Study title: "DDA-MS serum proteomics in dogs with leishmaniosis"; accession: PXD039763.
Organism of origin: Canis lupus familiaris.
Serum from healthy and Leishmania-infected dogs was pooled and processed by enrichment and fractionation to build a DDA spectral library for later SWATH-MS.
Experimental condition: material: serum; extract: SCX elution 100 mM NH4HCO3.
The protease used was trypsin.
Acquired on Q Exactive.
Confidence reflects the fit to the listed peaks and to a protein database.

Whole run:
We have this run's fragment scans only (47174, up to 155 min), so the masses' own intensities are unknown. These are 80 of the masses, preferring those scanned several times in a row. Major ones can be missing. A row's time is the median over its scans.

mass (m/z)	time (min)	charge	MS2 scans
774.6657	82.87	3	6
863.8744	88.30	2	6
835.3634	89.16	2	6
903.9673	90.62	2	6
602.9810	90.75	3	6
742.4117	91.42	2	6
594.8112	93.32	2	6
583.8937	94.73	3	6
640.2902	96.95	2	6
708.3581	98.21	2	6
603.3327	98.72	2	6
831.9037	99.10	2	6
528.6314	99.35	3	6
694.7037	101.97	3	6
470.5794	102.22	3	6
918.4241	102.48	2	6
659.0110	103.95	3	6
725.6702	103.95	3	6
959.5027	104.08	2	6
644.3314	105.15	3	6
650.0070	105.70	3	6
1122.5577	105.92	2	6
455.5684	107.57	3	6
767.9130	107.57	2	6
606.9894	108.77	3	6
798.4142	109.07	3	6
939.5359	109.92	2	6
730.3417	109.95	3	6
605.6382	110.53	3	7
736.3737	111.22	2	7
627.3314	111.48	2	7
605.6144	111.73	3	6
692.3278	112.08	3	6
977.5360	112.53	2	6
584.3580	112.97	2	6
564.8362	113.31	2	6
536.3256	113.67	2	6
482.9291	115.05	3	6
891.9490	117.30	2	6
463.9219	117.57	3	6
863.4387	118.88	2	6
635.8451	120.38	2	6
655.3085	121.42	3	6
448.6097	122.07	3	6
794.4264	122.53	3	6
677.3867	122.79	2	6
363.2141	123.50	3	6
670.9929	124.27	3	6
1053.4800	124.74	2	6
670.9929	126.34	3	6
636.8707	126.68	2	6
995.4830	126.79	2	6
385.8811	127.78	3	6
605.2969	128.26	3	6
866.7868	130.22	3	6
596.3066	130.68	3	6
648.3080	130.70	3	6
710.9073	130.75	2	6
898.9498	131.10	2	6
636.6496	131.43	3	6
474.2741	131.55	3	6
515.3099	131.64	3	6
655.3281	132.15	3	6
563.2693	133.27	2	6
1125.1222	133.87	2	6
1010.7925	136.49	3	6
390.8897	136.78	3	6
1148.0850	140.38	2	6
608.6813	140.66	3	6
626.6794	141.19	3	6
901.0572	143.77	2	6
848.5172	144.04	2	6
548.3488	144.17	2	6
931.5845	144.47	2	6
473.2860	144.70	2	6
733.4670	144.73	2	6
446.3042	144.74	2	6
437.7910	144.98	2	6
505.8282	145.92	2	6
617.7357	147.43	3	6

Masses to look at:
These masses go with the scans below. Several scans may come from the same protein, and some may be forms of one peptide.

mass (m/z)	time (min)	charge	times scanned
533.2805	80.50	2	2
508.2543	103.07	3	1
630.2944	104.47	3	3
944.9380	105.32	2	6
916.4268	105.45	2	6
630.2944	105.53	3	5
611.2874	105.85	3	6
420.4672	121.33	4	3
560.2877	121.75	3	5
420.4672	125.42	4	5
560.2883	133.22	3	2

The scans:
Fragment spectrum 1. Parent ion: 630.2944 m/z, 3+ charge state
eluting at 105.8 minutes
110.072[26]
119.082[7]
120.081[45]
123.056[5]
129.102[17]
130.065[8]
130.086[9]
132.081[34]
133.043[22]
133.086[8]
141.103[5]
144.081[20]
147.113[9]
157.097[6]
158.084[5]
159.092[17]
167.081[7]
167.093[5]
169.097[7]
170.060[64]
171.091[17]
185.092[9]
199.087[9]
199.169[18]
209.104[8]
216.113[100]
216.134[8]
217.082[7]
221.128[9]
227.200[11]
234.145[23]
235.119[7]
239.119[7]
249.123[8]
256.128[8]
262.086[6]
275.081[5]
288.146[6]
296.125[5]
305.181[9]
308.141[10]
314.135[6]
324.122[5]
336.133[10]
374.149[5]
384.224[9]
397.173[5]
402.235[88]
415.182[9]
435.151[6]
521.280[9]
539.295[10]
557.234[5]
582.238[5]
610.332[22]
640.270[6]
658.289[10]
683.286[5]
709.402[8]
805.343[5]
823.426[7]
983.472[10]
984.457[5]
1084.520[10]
Likeliest peptide: [Carbamidomethyl]-WPSETFTC[Carbamidomethyl]NVAHPASK (toss-up); else WPSE[Carbamidomethyl]TFTC[Carbamidomethyl]NVAHPASK (long shot)
The peaks do not settle the modification site.
Source protein: Ig-like domain-containing protein (A0A8C0Q6U1), if the peptide is right
Labelled peaks, assuming the first:
ion	m/z
y1 +K	147.113
y2 +S	234.145
y3 +A	305.181
y4 +P	402.235
y5 +H	539.295
y6 +A	610.332
y7 +V	709.402
y9 +C[Carbamidomethyl]N	983.472
y10 +T	1084.520
b4	557.234
b5 +T	658.289
b6 +F	805.343
y1-H2O	129.102
y1-NH3	130.086
y2-H2O	216.134
y4-H2O	384.224
y5-H2O	521.280
b5-H2O	640.270
a1	216.113
internal-PA-CO	141.103
internal-PS-CO	157.097
internal-PS-H2O	167.081
internal-PA	169.097
internal-PS	185.092
internal-AH	209.104
internal-SE	217.082
internal-TF-CO	221.128
internal-HP	235.119
internal-TF	249.123
internal-PAS	256.128
internal-TC[Carbamidomethyl]	262.086
internal-C[Carbamidomethyl]N	275.081
internal-PSE-H2O	296.125
internal-PSE	314.135
internal-C[Carbamidomethyl]NV	374.149
internal-PSET	415.182
immonium H	110.072
immonium F	120.081
immonium C(cam)	133.043
immonium W	159.092

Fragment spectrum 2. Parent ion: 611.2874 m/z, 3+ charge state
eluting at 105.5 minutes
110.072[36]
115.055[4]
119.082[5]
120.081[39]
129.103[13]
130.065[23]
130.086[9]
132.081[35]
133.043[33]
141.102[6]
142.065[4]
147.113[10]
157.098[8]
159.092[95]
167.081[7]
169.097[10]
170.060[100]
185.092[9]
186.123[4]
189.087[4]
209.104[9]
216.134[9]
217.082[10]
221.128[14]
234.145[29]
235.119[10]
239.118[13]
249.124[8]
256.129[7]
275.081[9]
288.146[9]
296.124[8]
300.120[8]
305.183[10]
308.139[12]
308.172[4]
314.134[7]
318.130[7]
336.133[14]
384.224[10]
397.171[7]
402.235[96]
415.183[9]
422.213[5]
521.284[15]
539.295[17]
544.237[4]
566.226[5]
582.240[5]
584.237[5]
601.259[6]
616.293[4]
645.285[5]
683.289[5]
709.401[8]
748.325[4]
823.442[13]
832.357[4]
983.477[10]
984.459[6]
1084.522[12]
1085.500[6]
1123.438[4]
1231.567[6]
Likeliest peptide: WPSETFTC[Carbamidomethyl]NVAHPASK (near certain)
Source protein: Ig-like domain-containing protein (A0A8C0Q6U1)
Labelled peaks:
ion	m/z
y1 +K	147.113
y2 +S	234.145
y3 +A	305.183
y4 +P	402.235
y5 +H	539.295
y7 +VA	709.401
y8 +N	823.442
y9 +C[Carbamidomethyl]	983.477
y10 +T	1084.522
y11++ +F	616.293
b5	601.259
b6 +F	748.325
b9 +TC[Carbamidomethyl]N	1123.438
y1-H2O	129.103
y1-NH3	130.086
y2-H2O	216.134
y4-H2O	384.224
y5-H2O	521.284
internal-PA-CO	141.102
internal-PS-CO	157.098
internal-PS-H2O	167.081
internal-PA	169.097
internal-PS	185.092
internal-SE-CO	189.087
internal-AH	209.104
internal-SE	217.082
internal-TF-CO	221.128
internal-HP	235.119
internal-TF	249.124
internal-PAS	256.129
internal-C[Carbamidomethyl]N	275.081
internal-PSE-H2O	296.124
internal-SET-H2O	300.120
internal-VAH	308.172
internal-PSE	314.134
internal-SET	318.130
internal-PSET	415.183
internal-NVAH	422.213
immonium H	110.072
immonium F	120.081
immonium C(cam)	133.043
immonium W	159.092

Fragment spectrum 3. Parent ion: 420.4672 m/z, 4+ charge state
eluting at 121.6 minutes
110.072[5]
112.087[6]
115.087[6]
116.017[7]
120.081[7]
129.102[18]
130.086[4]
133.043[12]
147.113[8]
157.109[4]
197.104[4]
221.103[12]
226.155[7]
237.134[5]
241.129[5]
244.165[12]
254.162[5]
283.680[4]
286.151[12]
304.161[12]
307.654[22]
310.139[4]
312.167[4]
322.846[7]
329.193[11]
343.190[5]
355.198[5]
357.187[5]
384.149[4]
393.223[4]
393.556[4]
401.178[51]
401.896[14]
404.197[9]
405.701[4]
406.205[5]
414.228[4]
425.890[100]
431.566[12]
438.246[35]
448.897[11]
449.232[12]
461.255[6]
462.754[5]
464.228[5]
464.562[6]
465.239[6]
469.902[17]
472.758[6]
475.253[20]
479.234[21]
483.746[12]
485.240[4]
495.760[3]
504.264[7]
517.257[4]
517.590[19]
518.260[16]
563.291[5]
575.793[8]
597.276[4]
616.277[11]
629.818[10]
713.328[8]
Likeliest peptide: REN[Deamidated]GRVPRPPDC[Carbamidomethyl]PK (near certain)
Source protein: Ig-like domain-containing protein (A0A8C0Q6U1)
Labelled peaks:
ion	m/z
y1 +K	147.113
y2 +P	244.165
y3 +C[Carbamidomethyl]	404.197
y5 +PD	616.277
y6 +P	713.328
y8++ +PR	483.746
y12+++	465.239
b2 +RE	286.151
b3 +N[Deamidated]	401.178
b5++ +GR	307.654
b6++ +V	357.187
b8+++ +PR	322.846
b9+++ +P	355.198
b11+++ +PD	425.890
b12+++ +C[Carbamidomethyl]	479.234
y1-H2O	129.102
y1-NH3	130.086
y2-H2O	226.155
b3-NH3	384.149
b5-NH3	597.276
b8-NH3++	475.253
b11-NH3++	629.818
internal-PR	254.162
internal-PPD	310.139
internal-PRPPD	563.291
immonium R-NH3	112.087
immonium C(cam)	133.043

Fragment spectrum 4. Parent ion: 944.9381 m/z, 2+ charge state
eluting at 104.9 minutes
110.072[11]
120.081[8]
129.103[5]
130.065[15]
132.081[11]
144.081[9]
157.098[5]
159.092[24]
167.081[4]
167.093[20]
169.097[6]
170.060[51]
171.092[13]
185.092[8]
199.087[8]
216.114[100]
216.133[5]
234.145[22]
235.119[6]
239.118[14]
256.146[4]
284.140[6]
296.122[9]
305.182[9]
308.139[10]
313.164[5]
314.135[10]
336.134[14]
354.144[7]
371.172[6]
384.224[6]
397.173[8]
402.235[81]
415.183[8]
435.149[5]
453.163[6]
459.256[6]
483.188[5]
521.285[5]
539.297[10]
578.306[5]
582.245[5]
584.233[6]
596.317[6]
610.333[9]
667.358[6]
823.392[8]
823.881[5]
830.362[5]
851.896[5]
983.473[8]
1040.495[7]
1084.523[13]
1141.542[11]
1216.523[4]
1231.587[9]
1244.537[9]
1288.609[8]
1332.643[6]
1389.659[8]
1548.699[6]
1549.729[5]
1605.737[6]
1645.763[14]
Relative to scan 2, this peptide measures about 57.02 Da heavier. Shared peaks include that scan's y2, y3 and y4. Shifted by that mass: that scan's y5 to 596.317, y9 to 1040.495, y10 to 1141.542.
Likeliest peptide: WPSETFTC[Carbamidomethyl]NVAH[Carbamidomethyl]PASK (toss-up)
Source protein: Ig-like domain-containing protein (A0A8C0Q6U1), if the peptide is right
Labelled peaks:
ion	m/z
y2 +SK	234.145
y3 +A	305.182
y4 +P	402.235
y5 +H[Carbamidomethyl]	596.317
y6 +A	667.358
y9 +C[Carbamidomethyl]NV	1040.495
y10 +T	1141.542
y11 +F	1288.609
y12 +T	1389.659
y14 +SE	1605.737
y15++ +P	851.896
b2 +WP	284.140
b3 +S	371.172
y1-H2O	129.103
y2-H2O	216.133
y4-H2O	384.224
y5-H2O	578.306
a2	256.146
internal-PSE-H2O	296.122
internal-PSE	314.135
internal-PSET	415.183
immonium H	110.072
immonium F	120.081
immonium W	159.092

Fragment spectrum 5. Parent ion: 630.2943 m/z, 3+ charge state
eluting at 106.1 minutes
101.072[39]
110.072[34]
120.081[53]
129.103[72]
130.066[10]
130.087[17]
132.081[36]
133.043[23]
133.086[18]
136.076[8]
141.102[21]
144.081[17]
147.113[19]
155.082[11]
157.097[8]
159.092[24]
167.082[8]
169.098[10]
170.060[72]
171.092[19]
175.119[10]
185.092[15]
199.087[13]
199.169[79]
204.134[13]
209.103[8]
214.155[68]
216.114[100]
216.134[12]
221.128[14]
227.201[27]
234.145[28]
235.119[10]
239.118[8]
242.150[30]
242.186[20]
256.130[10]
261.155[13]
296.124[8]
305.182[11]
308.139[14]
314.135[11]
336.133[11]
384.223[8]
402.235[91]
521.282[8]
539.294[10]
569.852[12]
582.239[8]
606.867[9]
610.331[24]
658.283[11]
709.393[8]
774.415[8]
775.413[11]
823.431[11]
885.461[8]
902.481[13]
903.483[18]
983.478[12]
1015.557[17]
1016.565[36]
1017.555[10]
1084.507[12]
Relative to scan 2, this peptide measures about 57.02 Da heavier. Recurring here: scan 2's y1, y2, y3, y4, y5, y7 and y9. Moved by the same mass: that scan's b5 to 658.283.
Likeliest peptide: [Carbamidomethyl]-WPSETFTC[Carbamidomethyl]NVAHPASK (likely); else WPSE[Carbamidomethyl]TFTC[Carbamidomethyl]NVAHPASK (long shot)
The peaks do not settle the modification site.
Source protein: Ig-like domain-containing protein (A0A8C0Q6U1), if the peptide is right
Labelled peaks, assuming the first:
ion	m/z
y1 +K	147.113
y2 +S	234.145
y3 +A	305.182
y4 +P	402.235
y5 +H	539.294
y6 +A	610.331
y7 +V	709.393
y9 +C[Carbamidomethyl]N	983.478
b5	658.283
y1-H2O	129.103
y1-NH3	130.087
y2-H2O	216.134
y4-H2O	384.223
y5-H2O	521.282
a1	216.114
internal-PAS	256.130
internal-PSE-H2O	296.124
internal-PSE	314.135
immonium H	110.072
immonium F	120.081
immonium C(cam)	133.043
immonium W	159.092

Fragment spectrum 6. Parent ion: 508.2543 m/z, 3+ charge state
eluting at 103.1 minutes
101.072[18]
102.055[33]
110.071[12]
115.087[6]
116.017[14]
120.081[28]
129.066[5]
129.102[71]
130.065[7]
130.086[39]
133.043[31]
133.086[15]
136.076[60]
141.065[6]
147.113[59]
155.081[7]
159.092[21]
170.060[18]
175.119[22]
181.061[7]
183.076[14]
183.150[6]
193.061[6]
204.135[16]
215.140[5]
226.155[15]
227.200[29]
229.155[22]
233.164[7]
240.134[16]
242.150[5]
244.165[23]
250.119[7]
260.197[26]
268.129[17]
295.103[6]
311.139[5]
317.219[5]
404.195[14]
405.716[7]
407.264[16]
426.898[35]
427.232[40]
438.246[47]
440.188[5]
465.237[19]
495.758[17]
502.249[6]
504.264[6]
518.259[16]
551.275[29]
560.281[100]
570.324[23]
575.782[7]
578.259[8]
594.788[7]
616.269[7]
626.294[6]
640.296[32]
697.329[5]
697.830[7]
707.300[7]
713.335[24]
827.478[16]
Against scan 3, the neutral mass is about 156.10 Da lighter. Recurring here: scan 3's y1, y2, y3, y5, y6 and y12+++.
Likeliest peptide: EN[Deamidated]GRVPRPPDC[Carbamidomethyl]PK (likely)
Source protein: Ig-like domain-containing protein (A0A8C0Q6U1), if the peptide is right
Labelled peaks:
ion	m/z
y1 +K	147.113
y2 +P	244.165
y3 +C[Carbamidomethyl]	404.195
y5 +PD	616.269
y6 +P	713.335
y11+++	426.898
y12+++ +N[Deamidated]	465.237
b7++	405.716
b10++ +PPD	560.281
b11++ +C[Carbamidomethyl]	640.296
y1-H2O	129.102
y1-NH3	130.086
y2-H2O	226.155
b4-H2O	440.188
b10-H2O++	551.275
a1	102.055
precursor-H2O+++	502.249
immonium C(cam)	133.043
y11+++ isotope	427.232

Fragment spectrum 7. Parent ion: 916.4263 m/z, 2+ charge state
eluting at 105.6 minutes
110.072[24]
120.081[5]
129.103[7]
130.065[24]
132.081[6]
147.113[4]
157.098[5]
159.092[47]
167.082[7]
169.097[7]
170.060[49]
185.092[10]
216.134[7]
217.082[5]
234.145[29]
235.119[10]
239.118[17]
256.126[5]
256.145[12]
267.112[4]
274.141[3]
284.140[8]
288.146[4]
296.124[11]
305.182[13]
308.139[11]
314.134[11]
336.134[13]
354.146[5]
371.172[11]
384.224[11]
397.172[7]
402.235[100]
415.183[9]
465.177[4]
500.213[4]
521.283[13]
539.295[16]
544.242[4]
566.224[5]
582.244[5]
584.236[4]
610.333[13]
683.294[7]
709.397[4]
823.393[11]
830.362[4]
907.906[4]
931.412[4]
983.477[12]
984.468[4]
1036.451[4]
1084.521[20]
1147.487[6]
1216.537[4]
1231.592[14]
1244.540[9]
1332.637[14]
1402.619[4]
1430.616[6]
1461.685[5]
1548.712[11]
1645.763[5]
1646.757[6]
The same neutral mass as scan 2, in a different charge state and at about the same time. Shared peaks include scan 2's y1, y2, y3, y4, y5, y7, y9 and y10.
Likeliest peptide: WPSETFTC[Carbamidomethyl]NVAHPASK (near certain)
Source protein: Ig-like domain-containing protein (A0A8C0Q6U1)
Labelled peaks:
ion	m/z
y1 +K	147.113
y2 +S	234.145
y3 +A	305.182
y4 +P	402.235
y5 +H	539.295
y6 +A	610.333
y7 +V	709.397
y9 +C[Carbamidomethyl]N	983.477
y10 +T	1084.521
y11 +F	1231.592
y12 +T	1332.637
y13 +E	1461.685
y14 +S	1548.712
y15 +P	1645.763
y15++	823.393
b2 +WP	284.140
b3 +S	371.172
b4 +E	500.213
b12	1430.616
y1-H2O	129.103
y2-H2O	216.134
y4-H2O	384.224
y5-H2O	521.283
a2	256.145
a12	1402.619
precursor-NH3++	907.906
internal-PS-CO	157.098
internal-PS-H2O	167.082
internal-PA	169.097
internal-PS	185.092
internal-SE	217.082
internal-HP	235.119
internal-PSE-H2O	296.124
internal-PSE	314.134
internal-PSET	415.183
immonium H	110.072
immonium F	120.081
immonium W	159.092
y15 isotope	1646.757

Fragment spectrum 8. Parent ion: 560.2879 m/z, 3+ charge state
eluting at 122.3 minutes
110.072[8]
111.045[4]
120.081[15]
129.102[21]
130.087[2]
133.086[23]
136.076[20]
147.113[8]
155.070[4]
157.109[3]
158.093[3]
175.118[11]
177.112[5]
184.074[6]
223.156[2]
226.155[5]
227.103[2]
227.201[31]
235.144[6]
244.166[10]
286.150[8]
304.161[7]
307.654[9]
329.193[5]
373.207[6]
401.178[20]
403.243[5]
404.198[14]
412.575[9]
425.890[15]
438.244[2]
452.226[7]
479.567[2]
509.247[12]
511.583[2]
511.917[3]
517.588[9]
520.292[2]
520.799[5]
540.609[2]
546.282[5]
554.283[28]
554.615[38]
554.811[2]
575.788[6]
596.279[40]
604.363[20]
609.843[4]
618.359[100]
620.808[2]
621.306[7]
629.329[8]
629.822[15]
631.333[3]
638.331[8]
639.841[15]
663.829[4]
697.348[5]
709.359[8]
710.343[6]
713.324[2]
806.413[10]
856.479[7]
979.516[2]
The same neutral mass as scan 3, at another charge. Recurring here: scan 3's b2, b3, b5++, y1, y2, y3 and y6.
Likeliest peptide: REN[Deamidated]GRVPRPPDC[Carbamidomethyl]PK (near certain)
Source protein: Ig-like domain-containing protein (A0A8C0Q6U1)
Labelled peaks:
ion	m/z
y1 +K	147.113
y2 +P	244.166
y3 +C[Carbamidomethyl]	404.198
y6 +PPD	713.324
y11++	639.841
y12++ +N[Deamidated]	697.348
b2 +RE	286.150
b3 +N[Deamidated]	401.178
b5++ +GR	307.654
b11++	638.331
y1-H2O	129.102
y1-NH3	130.087
y2-H2O	226.155
y11-NH3++	631.333
b11-H2O++	629.329
b11-NH3++	629.822
precursor-H2O+++	554.283
precursor-NH3+++	554.615

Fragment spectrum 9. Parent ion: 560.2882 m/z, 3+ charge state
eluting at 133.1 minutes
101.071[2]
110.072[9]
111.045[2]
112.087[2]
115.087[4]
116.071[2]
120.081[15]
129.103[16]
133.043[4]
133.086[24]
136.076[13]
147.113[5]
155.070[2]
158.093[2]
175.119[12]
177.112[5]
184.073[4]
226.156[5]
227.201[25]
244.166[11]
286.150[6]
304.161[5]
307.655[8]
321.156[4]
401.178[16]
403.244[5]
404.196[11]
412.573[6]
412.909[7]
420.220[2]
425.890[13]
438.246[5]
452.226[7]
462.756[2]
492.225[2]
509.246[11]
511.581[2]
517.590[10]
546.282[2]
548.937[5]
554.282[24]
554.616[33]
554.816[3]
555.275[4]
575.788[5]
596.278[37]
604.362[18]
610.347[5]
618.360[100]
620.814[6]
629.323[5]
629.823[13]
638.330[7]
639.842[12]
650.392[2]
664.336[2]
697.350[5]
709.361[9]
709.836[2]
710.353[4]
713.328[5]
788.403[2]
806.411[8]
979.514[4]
The same precursor as scan 8, but 11 min later. Shared peaks include scan 8's b5++, b11++, y1, y2, y3, y6, y11++ and y12++.
Likeliest peptide: REN[Deamidated]GRVPRPPDC[Carbamidomethyl]PK (near certain)
Source protein: Ig-like domain-containing protein (A0A8C0Q6U1)
Labelled peaks:
ion	m/z
y1 +K	147.113
y2 +P	244.166
y3 +C[Carbamidomethyl]	404.196
y6 +PPD	713.328
y11++	639.842
y12++ +N[Deamidated]	697.350
b2 +RE	286.150
b3 +N[Deamidated]	401.178
b5++ +GR	307.655
b11++	638.330
y1-H2O	129.103
y2-H2O	226.156
b11-H2O++	629.323
b11-NH3++	629.823
b12-NH3++	709.836
precursor-H2O+++	554.282
precursor-NH3+++	554.616
immonium R-NH3	112.087
immonium C(cam)	133.043

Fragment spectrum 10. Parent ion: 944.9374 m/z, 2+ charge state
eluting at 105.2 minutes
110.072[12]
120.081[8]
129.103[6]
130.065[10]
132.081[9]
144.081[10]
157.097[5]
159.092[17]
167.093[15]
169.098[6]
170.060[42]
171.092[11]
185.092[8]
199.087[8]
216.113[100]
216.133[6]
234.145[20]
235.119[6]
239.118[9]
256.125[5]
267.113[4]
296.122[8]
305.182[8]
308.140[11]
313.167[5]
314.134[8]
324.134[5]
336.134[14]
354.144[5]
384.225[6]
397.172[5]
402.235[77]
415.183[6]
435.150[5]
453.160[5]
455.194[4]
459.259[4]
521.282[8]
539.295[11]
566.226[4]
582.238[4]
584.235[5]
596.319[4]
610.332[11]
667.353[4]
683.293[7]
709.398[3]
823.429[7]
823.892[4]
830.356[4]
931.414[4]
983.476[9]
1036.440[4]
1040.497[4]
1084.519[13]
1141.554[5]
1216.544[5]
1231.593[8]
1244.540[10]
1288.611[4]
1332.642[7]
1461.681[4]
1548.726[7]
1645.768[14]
Against scan 2, this peptide measures about 57.02 Da heavier. The peaks in common include that scan's y2, y3, y4, y5, y7, y9 and y10.
Likeliest peptide: [Carbamidomethyl]-WPSETFTC[Carbamidomethyl]NVAHPASK (very likely)
Source protein: Ig-like domain-containing protein (A0A8C0Q6U1)
Labelled peaks:
ion	m/z
y2 +SK	234.145
y3 +A	305.182
y4 +P	402.235
y5 +H	539.295
y6 +A	610.332
y7 +V	709.398
y9 +C[Carbamidomethyl]N	983.476
y10 +T	1084.519
y11 +F	1231.593
y12 +T	1332.642
y13 +E	1461.681
y14 +S	1548.726
y15 +P	1645.768
y1-H2O	129.103
y2-H2O	216.133
y4-H2O	384.225
y5-H2O	521.282
a1	216.113
a2	313.167
internal-PS-CO	157.097
internal-PA	169.098
internal-PS	185.092
internal-HP	235.119
internal-PSE-H2O	296.122
internal-PSE	314.134
internal-PSET	415.183
immonium H	110.072
immonium F	120.081
immonium W	159.092

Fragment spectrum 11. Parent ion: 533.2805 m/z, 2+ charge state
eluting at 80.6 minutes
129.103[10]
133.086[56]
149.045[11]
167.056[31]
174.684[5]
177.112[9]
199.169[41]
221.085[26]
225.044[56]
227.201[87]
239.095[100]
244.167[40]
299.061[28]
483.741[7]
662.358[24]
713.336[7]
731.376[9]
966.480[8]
Against scan 3, this peptide measures about 613.29 Da lighter. Recurring here: that scan's y2, y6 and y8++.
Likeliest peptide: VPRPPDC[Carbamidomethyl]PK (near certain)
Source protein: Ig-like domain-containing protein (A0A8C0Q6U1)
Labelled peaks:
ion	m/z
y2 +PK	244.167
y6	713.336
y8 +PR	966.480
y8++	483.741
b6	662.358
y1-H2O	129.103

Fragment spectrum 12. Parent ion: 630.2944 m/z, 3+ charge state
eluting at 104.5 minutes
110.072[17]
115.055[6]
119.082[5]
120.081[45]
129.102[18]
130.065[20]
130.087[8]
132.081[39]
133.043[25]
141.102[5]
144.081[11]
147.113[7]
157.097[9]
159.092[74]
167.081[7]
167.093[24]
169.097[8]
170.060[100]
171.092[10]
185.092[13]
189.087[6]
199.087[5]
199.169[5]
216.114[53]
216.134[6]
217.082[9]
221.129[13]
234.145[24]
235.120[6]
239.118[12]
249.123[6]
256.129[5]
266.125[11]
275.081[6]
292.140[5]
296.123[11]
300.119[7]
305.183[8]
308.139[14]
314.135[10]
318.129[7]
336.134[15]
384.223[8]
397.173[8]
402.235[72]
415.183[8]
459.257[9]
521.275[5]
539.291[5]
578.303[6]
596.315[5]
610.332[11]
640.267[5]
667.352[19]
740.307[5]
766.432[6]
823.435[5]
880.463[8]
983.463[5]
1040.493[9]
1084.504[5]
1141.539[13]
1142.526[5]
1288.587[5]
Same neutral mass as scan 10, in a different charge state. A modification may sit on another residue here, which would move the fragments between the two sites. Recurring here: scan 10's y2, y3 and y4.
Likeliest peptide: WPSETFTC[Carbamidomethyl]NVAH[Carbamidomethyl]PASK (likely)
Source protein: Ig-like domain-containing protein (A0A8C0Q6U1), if the peptide is right
Labelled peaks:
ion	m/z
y1 +K	147.113
y2 +S	234.145
y3 +A	305.183
y4 +P	402.235
y5 +H[Carbamidomethyl]	596.315
y6 +A	667.352
y8 +NV	880.463
y9 +C[Carbamidomethyl]	1040.493
y10 +T	1141.539
y1-H2O	129.102
y1-NH3	130.087
y2-H2O	216.134
y4-H2O	384.223
y5-H2O	578.303
b2-H2O	266.125
internal-PAS	256.129
internal-PSE-H2O	296.123
internal-SET-H2O	300.119
internal-PSE	314.135
internal-SET	318.129
internal-PSET	415.183
immonium H	110.072
immonium F	120.081
immonium C(cam)	133.043
immonium W	159.092

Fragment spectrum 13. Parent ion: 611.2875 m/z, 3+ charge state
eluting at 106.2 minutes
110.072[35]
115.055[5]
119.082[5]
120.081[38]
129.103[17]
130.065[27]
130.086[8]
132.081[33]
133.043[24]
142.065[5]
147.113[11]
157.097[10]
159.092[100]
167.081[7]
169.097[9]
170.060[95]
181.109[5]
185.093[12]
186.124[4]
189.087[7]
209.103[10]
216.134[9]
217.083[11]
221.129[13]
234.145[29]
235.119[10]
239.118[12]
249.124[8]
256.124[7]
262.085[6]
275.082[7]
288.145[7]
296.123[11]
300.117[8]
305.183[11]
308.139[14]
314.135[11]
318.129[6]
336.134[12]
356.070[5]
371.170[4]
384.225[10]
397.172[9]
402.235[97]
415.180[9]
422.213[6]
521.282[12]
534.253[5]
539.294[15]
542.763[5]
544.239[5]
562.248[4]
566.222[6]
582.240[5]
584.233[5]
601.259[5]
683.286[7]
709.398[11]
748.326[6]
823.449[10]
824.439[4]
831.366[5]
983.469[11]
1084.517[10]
Same precursor as scan 2. Recurring here: scan 2's y2, y3, y4, y5, y7, y8, y9 and y10.
Likeliest peptide: WPSETFTC[Carbamidomethyl]NVAHPASK (near certain)
Source protein: Ig-like domain-containing protein (A0A8C0Q6U1)
Labelled peaks:
ion	m/z
y1 +K	147.113
y2 +S	234.145
y3 +A	305.183
y4 +P	402.235
y5 +H	539.294
y7 +VA	709.398
y8 +N	823.449
y9 +C[Carbamidomethyl]	983.469
y10 +T	1084.517
y10++	542.763
b3 +WPS	371.170
b5 +ET	601.259
b6 +F	748.326
y1-H2O	129.103
y1-NH3	130.086
y2-H2O	216.134
y4-H2O	384.225
y5-H2O	521.282
y10-NH3++	534.253
b7-H2O	831.366
internal-PS-CO	157.097
internal-PS-H2O	167.081
internal-PA	169.097
internal-AH-CO	181.109
internal-PS	185.093
internal-SE-CO	189.087
internal-AH	209.103
internal-SE	217.083
internal-TF-CO	221.129
internal-HP	235.119
internal-TF	249.124
internal-TC[Carbamidomethyl]	262.085
internal-C[Carbamidomethyl]N	275.082
internal-PSE-H2O	296.123
internal-SET-H2O	300.117
internal-PSE	314.135
internal-SET	318.129
internal-PSET	415.180
internal-NVAH	422.213
internal-PSETF	562.248
immonium H	110.072
immonium F	120.081
immonium C(cam)	133.043
immonium W	159.092

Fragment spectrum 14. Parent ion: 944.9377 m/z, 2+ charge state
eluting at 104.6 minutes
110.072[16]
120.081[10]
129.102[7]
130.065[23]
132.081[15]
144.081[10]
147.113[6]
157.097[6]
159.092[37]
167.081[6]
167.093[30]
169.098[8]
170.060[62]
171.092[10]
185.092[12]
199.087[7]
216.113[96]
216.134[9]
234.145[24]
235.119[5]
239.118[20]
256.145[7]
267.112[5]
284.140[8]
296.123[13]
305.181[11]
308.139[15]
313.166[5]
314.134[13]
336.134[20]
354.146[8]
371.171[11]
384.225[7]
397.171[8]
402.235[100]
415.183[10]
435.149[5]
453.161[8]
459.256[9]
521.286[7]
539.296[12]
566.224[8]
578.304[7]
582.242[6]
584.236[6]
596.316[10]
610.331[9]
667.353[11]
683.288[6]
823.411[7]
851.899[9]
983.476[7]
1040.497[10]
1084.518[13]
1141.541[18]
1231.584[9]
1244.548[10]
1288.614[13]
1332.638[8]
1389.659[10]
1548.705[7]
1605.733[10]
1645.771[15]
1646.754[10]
Same precursor as scan 10. A modification may sit on another residue here, which would move the fragments between the two sites. The peaks in common include that scan's y2, y3 and y4.
Likeliest peptide: WPSETFTC[Carbamidomethyl]NVAH[Carbamidomethyl]PASK (likely)
Source protein: Ig-like domain-containing protein (A0A8C0Q6U1), if the peptide is right
Labelled peaks:
ion	m/z
y1 +K	147.113
y2 +S	234.145
y3 +A	305.181
y4 +P	402.235
y5 +H[Carbamidomethyl]	596.316
y6 +A	667.353
y9 +C[Carbamidomethyl]NV	1040.497
y10 +T	1141.541
y11 +F	1288.614
y12 +T	1389.659
y14 +SE	1605.733
y15++ +P	851.899
b2 +WP	284.140
b3 +S	371.171
y1-H2O	129.102
y2-H2O	216.134
y4-H2O	384.225
y5-H2O	578.304
a2	256.145
internal-PSE-H2O	296.123
internal-PSE	314.134
internal-PSET	415.183
immonium H	110.072
immonium F	120.081
immonium W	159.092

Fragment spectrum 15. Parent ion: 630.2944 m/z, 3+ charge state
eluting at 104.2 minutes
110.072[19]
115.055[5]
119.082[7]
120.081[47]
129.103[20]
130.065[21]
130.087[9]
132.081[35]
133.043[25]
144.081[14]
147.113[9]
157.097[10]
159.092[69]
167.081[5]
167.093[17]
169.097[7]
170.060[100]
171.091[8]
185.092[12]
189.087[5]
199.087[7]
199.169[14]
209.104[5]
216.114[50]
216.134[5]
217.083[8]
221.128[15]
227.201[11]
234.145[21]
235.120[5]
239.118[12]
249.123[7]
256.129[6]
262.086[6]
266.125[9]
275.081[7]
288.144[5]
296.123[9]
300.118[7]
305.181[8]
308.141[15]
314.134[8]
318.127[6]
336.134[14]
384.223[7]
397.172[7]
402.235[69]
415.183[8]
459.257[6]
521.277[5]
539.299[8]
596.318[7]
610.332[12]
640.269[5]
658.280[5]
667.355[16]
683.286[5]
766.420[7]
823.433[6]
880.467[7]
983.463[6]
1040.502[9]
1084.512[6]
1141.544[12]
Same neutral mass as scan 10, in a different charge state. A modification may sit on another residue here, which would move the fragments between the two sites. The peaks in common include that scan's y2, y3 and y4.
Likeliest peptide: WPSETFTC[Carbamidomethyl]NVAH[Carbamidomethyl]PASK (likely)
Source protein: Ig-like domain-containing protein (A0A8C0Q6U1), if the peptide is right
Labelled peaks:
ion	m/z
y1 +K	147.113
y2 +S	234.145
y3 +A	305.181
y4 +P	402.235
y5 +H[Carbamidomethyl]	596.318
y6 +A	667.355
y7 +V	766.420
y8 +N	880.467
y9 +C[Carbamidomethyl]	1040.502
y10 +T	1141.544
y1-H2O	129.103
y1-NH3	130.087
y2-H2O	216.134
y4-H2O	384.223
b2-H2O	266.125
internal-PAS	256.129
internal-PSE-H2O	296.123
internal-PSE	314.134
internal-PSET	415.183
immonium H	110.072
immonium F	120.081
immonium C(cam)	133.043
immonium W	159.092

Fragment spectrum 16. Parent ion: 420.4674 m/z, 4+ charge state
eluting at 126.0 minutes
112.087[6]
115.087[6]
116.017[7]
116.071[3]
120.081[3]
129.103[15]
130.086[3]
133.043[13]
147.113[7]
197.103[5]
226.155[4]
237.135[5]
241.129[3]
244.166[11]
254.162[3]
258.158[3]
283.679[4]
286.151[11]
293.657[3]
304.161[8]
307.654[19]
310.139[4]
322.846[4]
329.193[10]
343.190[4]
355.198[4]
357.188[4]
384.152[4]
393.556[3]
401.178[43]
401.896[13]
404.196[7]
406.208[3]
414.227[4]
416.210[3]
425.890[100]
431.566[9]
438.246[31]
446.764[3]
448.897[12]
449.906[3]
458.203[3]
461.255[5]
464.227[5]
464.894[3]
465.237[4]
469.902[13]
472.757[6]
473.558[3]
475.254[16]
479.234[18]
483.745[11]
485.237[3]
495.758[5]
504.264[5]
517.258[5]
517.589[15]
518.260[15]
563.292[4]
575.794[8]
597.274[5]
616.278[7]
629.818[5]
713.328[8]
Same precursor as scan 3, but 4 min later. Recurring here: scan 3's b12+++, y1, y2, y3, y5, y6, y8++ and y12+++.
Likeliest peptide: REN[Deamidated]GRVPRPPDC[Carbamidomethyl]PK (near certain)
Source protein: Ig-like domain-containing protein (A0A8C0Q6U1)
Labelled peaks:
ion	m/z
y1 +K	147.113
y2 +P	244.166
y3 +C[Carbamidomethyl]	404.196
y5 +PD	616.278
y6 +P	713.328
y8++ +PR	483.745
y12+++	465.237
b2 +RE	286.151
b3 +N[Deamidated]	401.178
b4 +G	458.203
b5++ +R	307.654
b6++ +V	357.188
b8+++ +PR	322.846
b9+++ +P	355.198
b11+++ +PD	425.890
b12+++ +C[Carbamidomethyl]	479.234
y1-H2O	129.103
y1-NH3	130.086
y2-H2O	226.155
b3-NH3	384.152
b5-NH3	597.274
b8-NH3++	475.254
b11-NH3++	629.818
a2	258.158
precursor-NH3++++	416.210
internal-PR	254.162
internal-PPD	310.139
internal-PRPPD	563.292
immonium R-NH3	112.087
immonium C(cam)	133.043

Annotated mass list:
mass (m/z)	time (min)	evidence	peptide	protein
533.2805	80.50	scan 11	VPRPPDC[Carbamidomethyl]PK	Ig-like domain-containing protein (A0A8C0Q6U1)
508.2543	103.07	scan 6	EN[Deamidated]GRVPRPPDC[Carbamidomethyl]PK (uncertain)	Ig-like domain-containing protein (A0A8C0Q6U1), if the peptide is right
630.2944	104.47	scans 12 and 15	WPSETFTC[Carbamidomethyl]NVAH[Carbamidomethyl]PASK (uncertain)	Ig-like domain-containing protein (A0A8C0Q6U1), if the peptide is right
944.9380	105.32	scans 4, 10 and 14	[Carbamidomethyl]-WPSETFTC[Carbamidomethyl]NVAHPASK	Ig-like domain-containing protein (A0A8C0Q6U1)
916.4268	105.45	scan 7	WPSETFTC[Carbamidomethyl]NVAHPASK	Ig-like domain-containing protein (A0A8C0Q6U1)
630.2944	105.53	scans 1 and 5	[Carbamidomethyl]-WPSETFTC[Carbamidomethyl]NVAHPASK (uncertain)	Ig-like domain-containing protein (A0A8C0Q6U1), if the peptide is right
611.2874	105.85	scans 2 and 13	WPSETFTC[Carbamidomethyl]NVAHPASK	Ig-like domain-containing protein (A0A8C0Q6U1)
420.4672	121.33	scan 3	REN[Deamidated]GRVPRPPDC[Carbamidomethyl]PK	Ig-like domain-containing protein (A0A8C0Q6U1)
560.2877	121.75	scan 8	REN[Deamidated]GRVPRPPDC[Carbamidomethyl]PK	Ig-like domain-containing protein (A0A8C0Q6U1)
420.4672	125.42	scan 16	REN[Deamidated]GRVPRPPDC[Carbamidomethyl]PK	Ig-like domain-containing protein (A0A8C0Q6U1)
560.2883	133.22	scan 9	REN[Deamidated]GRVPRPPDC[Carbamidomethyl]PK	Ig-like domain-containing protein (A0A8C0Q6U1)

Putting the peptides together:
- Scans 2, 3, 7, 8, 9, 10, 11, 13 and 16: 3 peptides of Ig-like domain-containing protein (A0A8C0Q6U1). These scans cover residues 214-229 and 239-252 of its 473 residues. Scans 1, 4, 5, 6, 12, 14 and 15 may belong here too.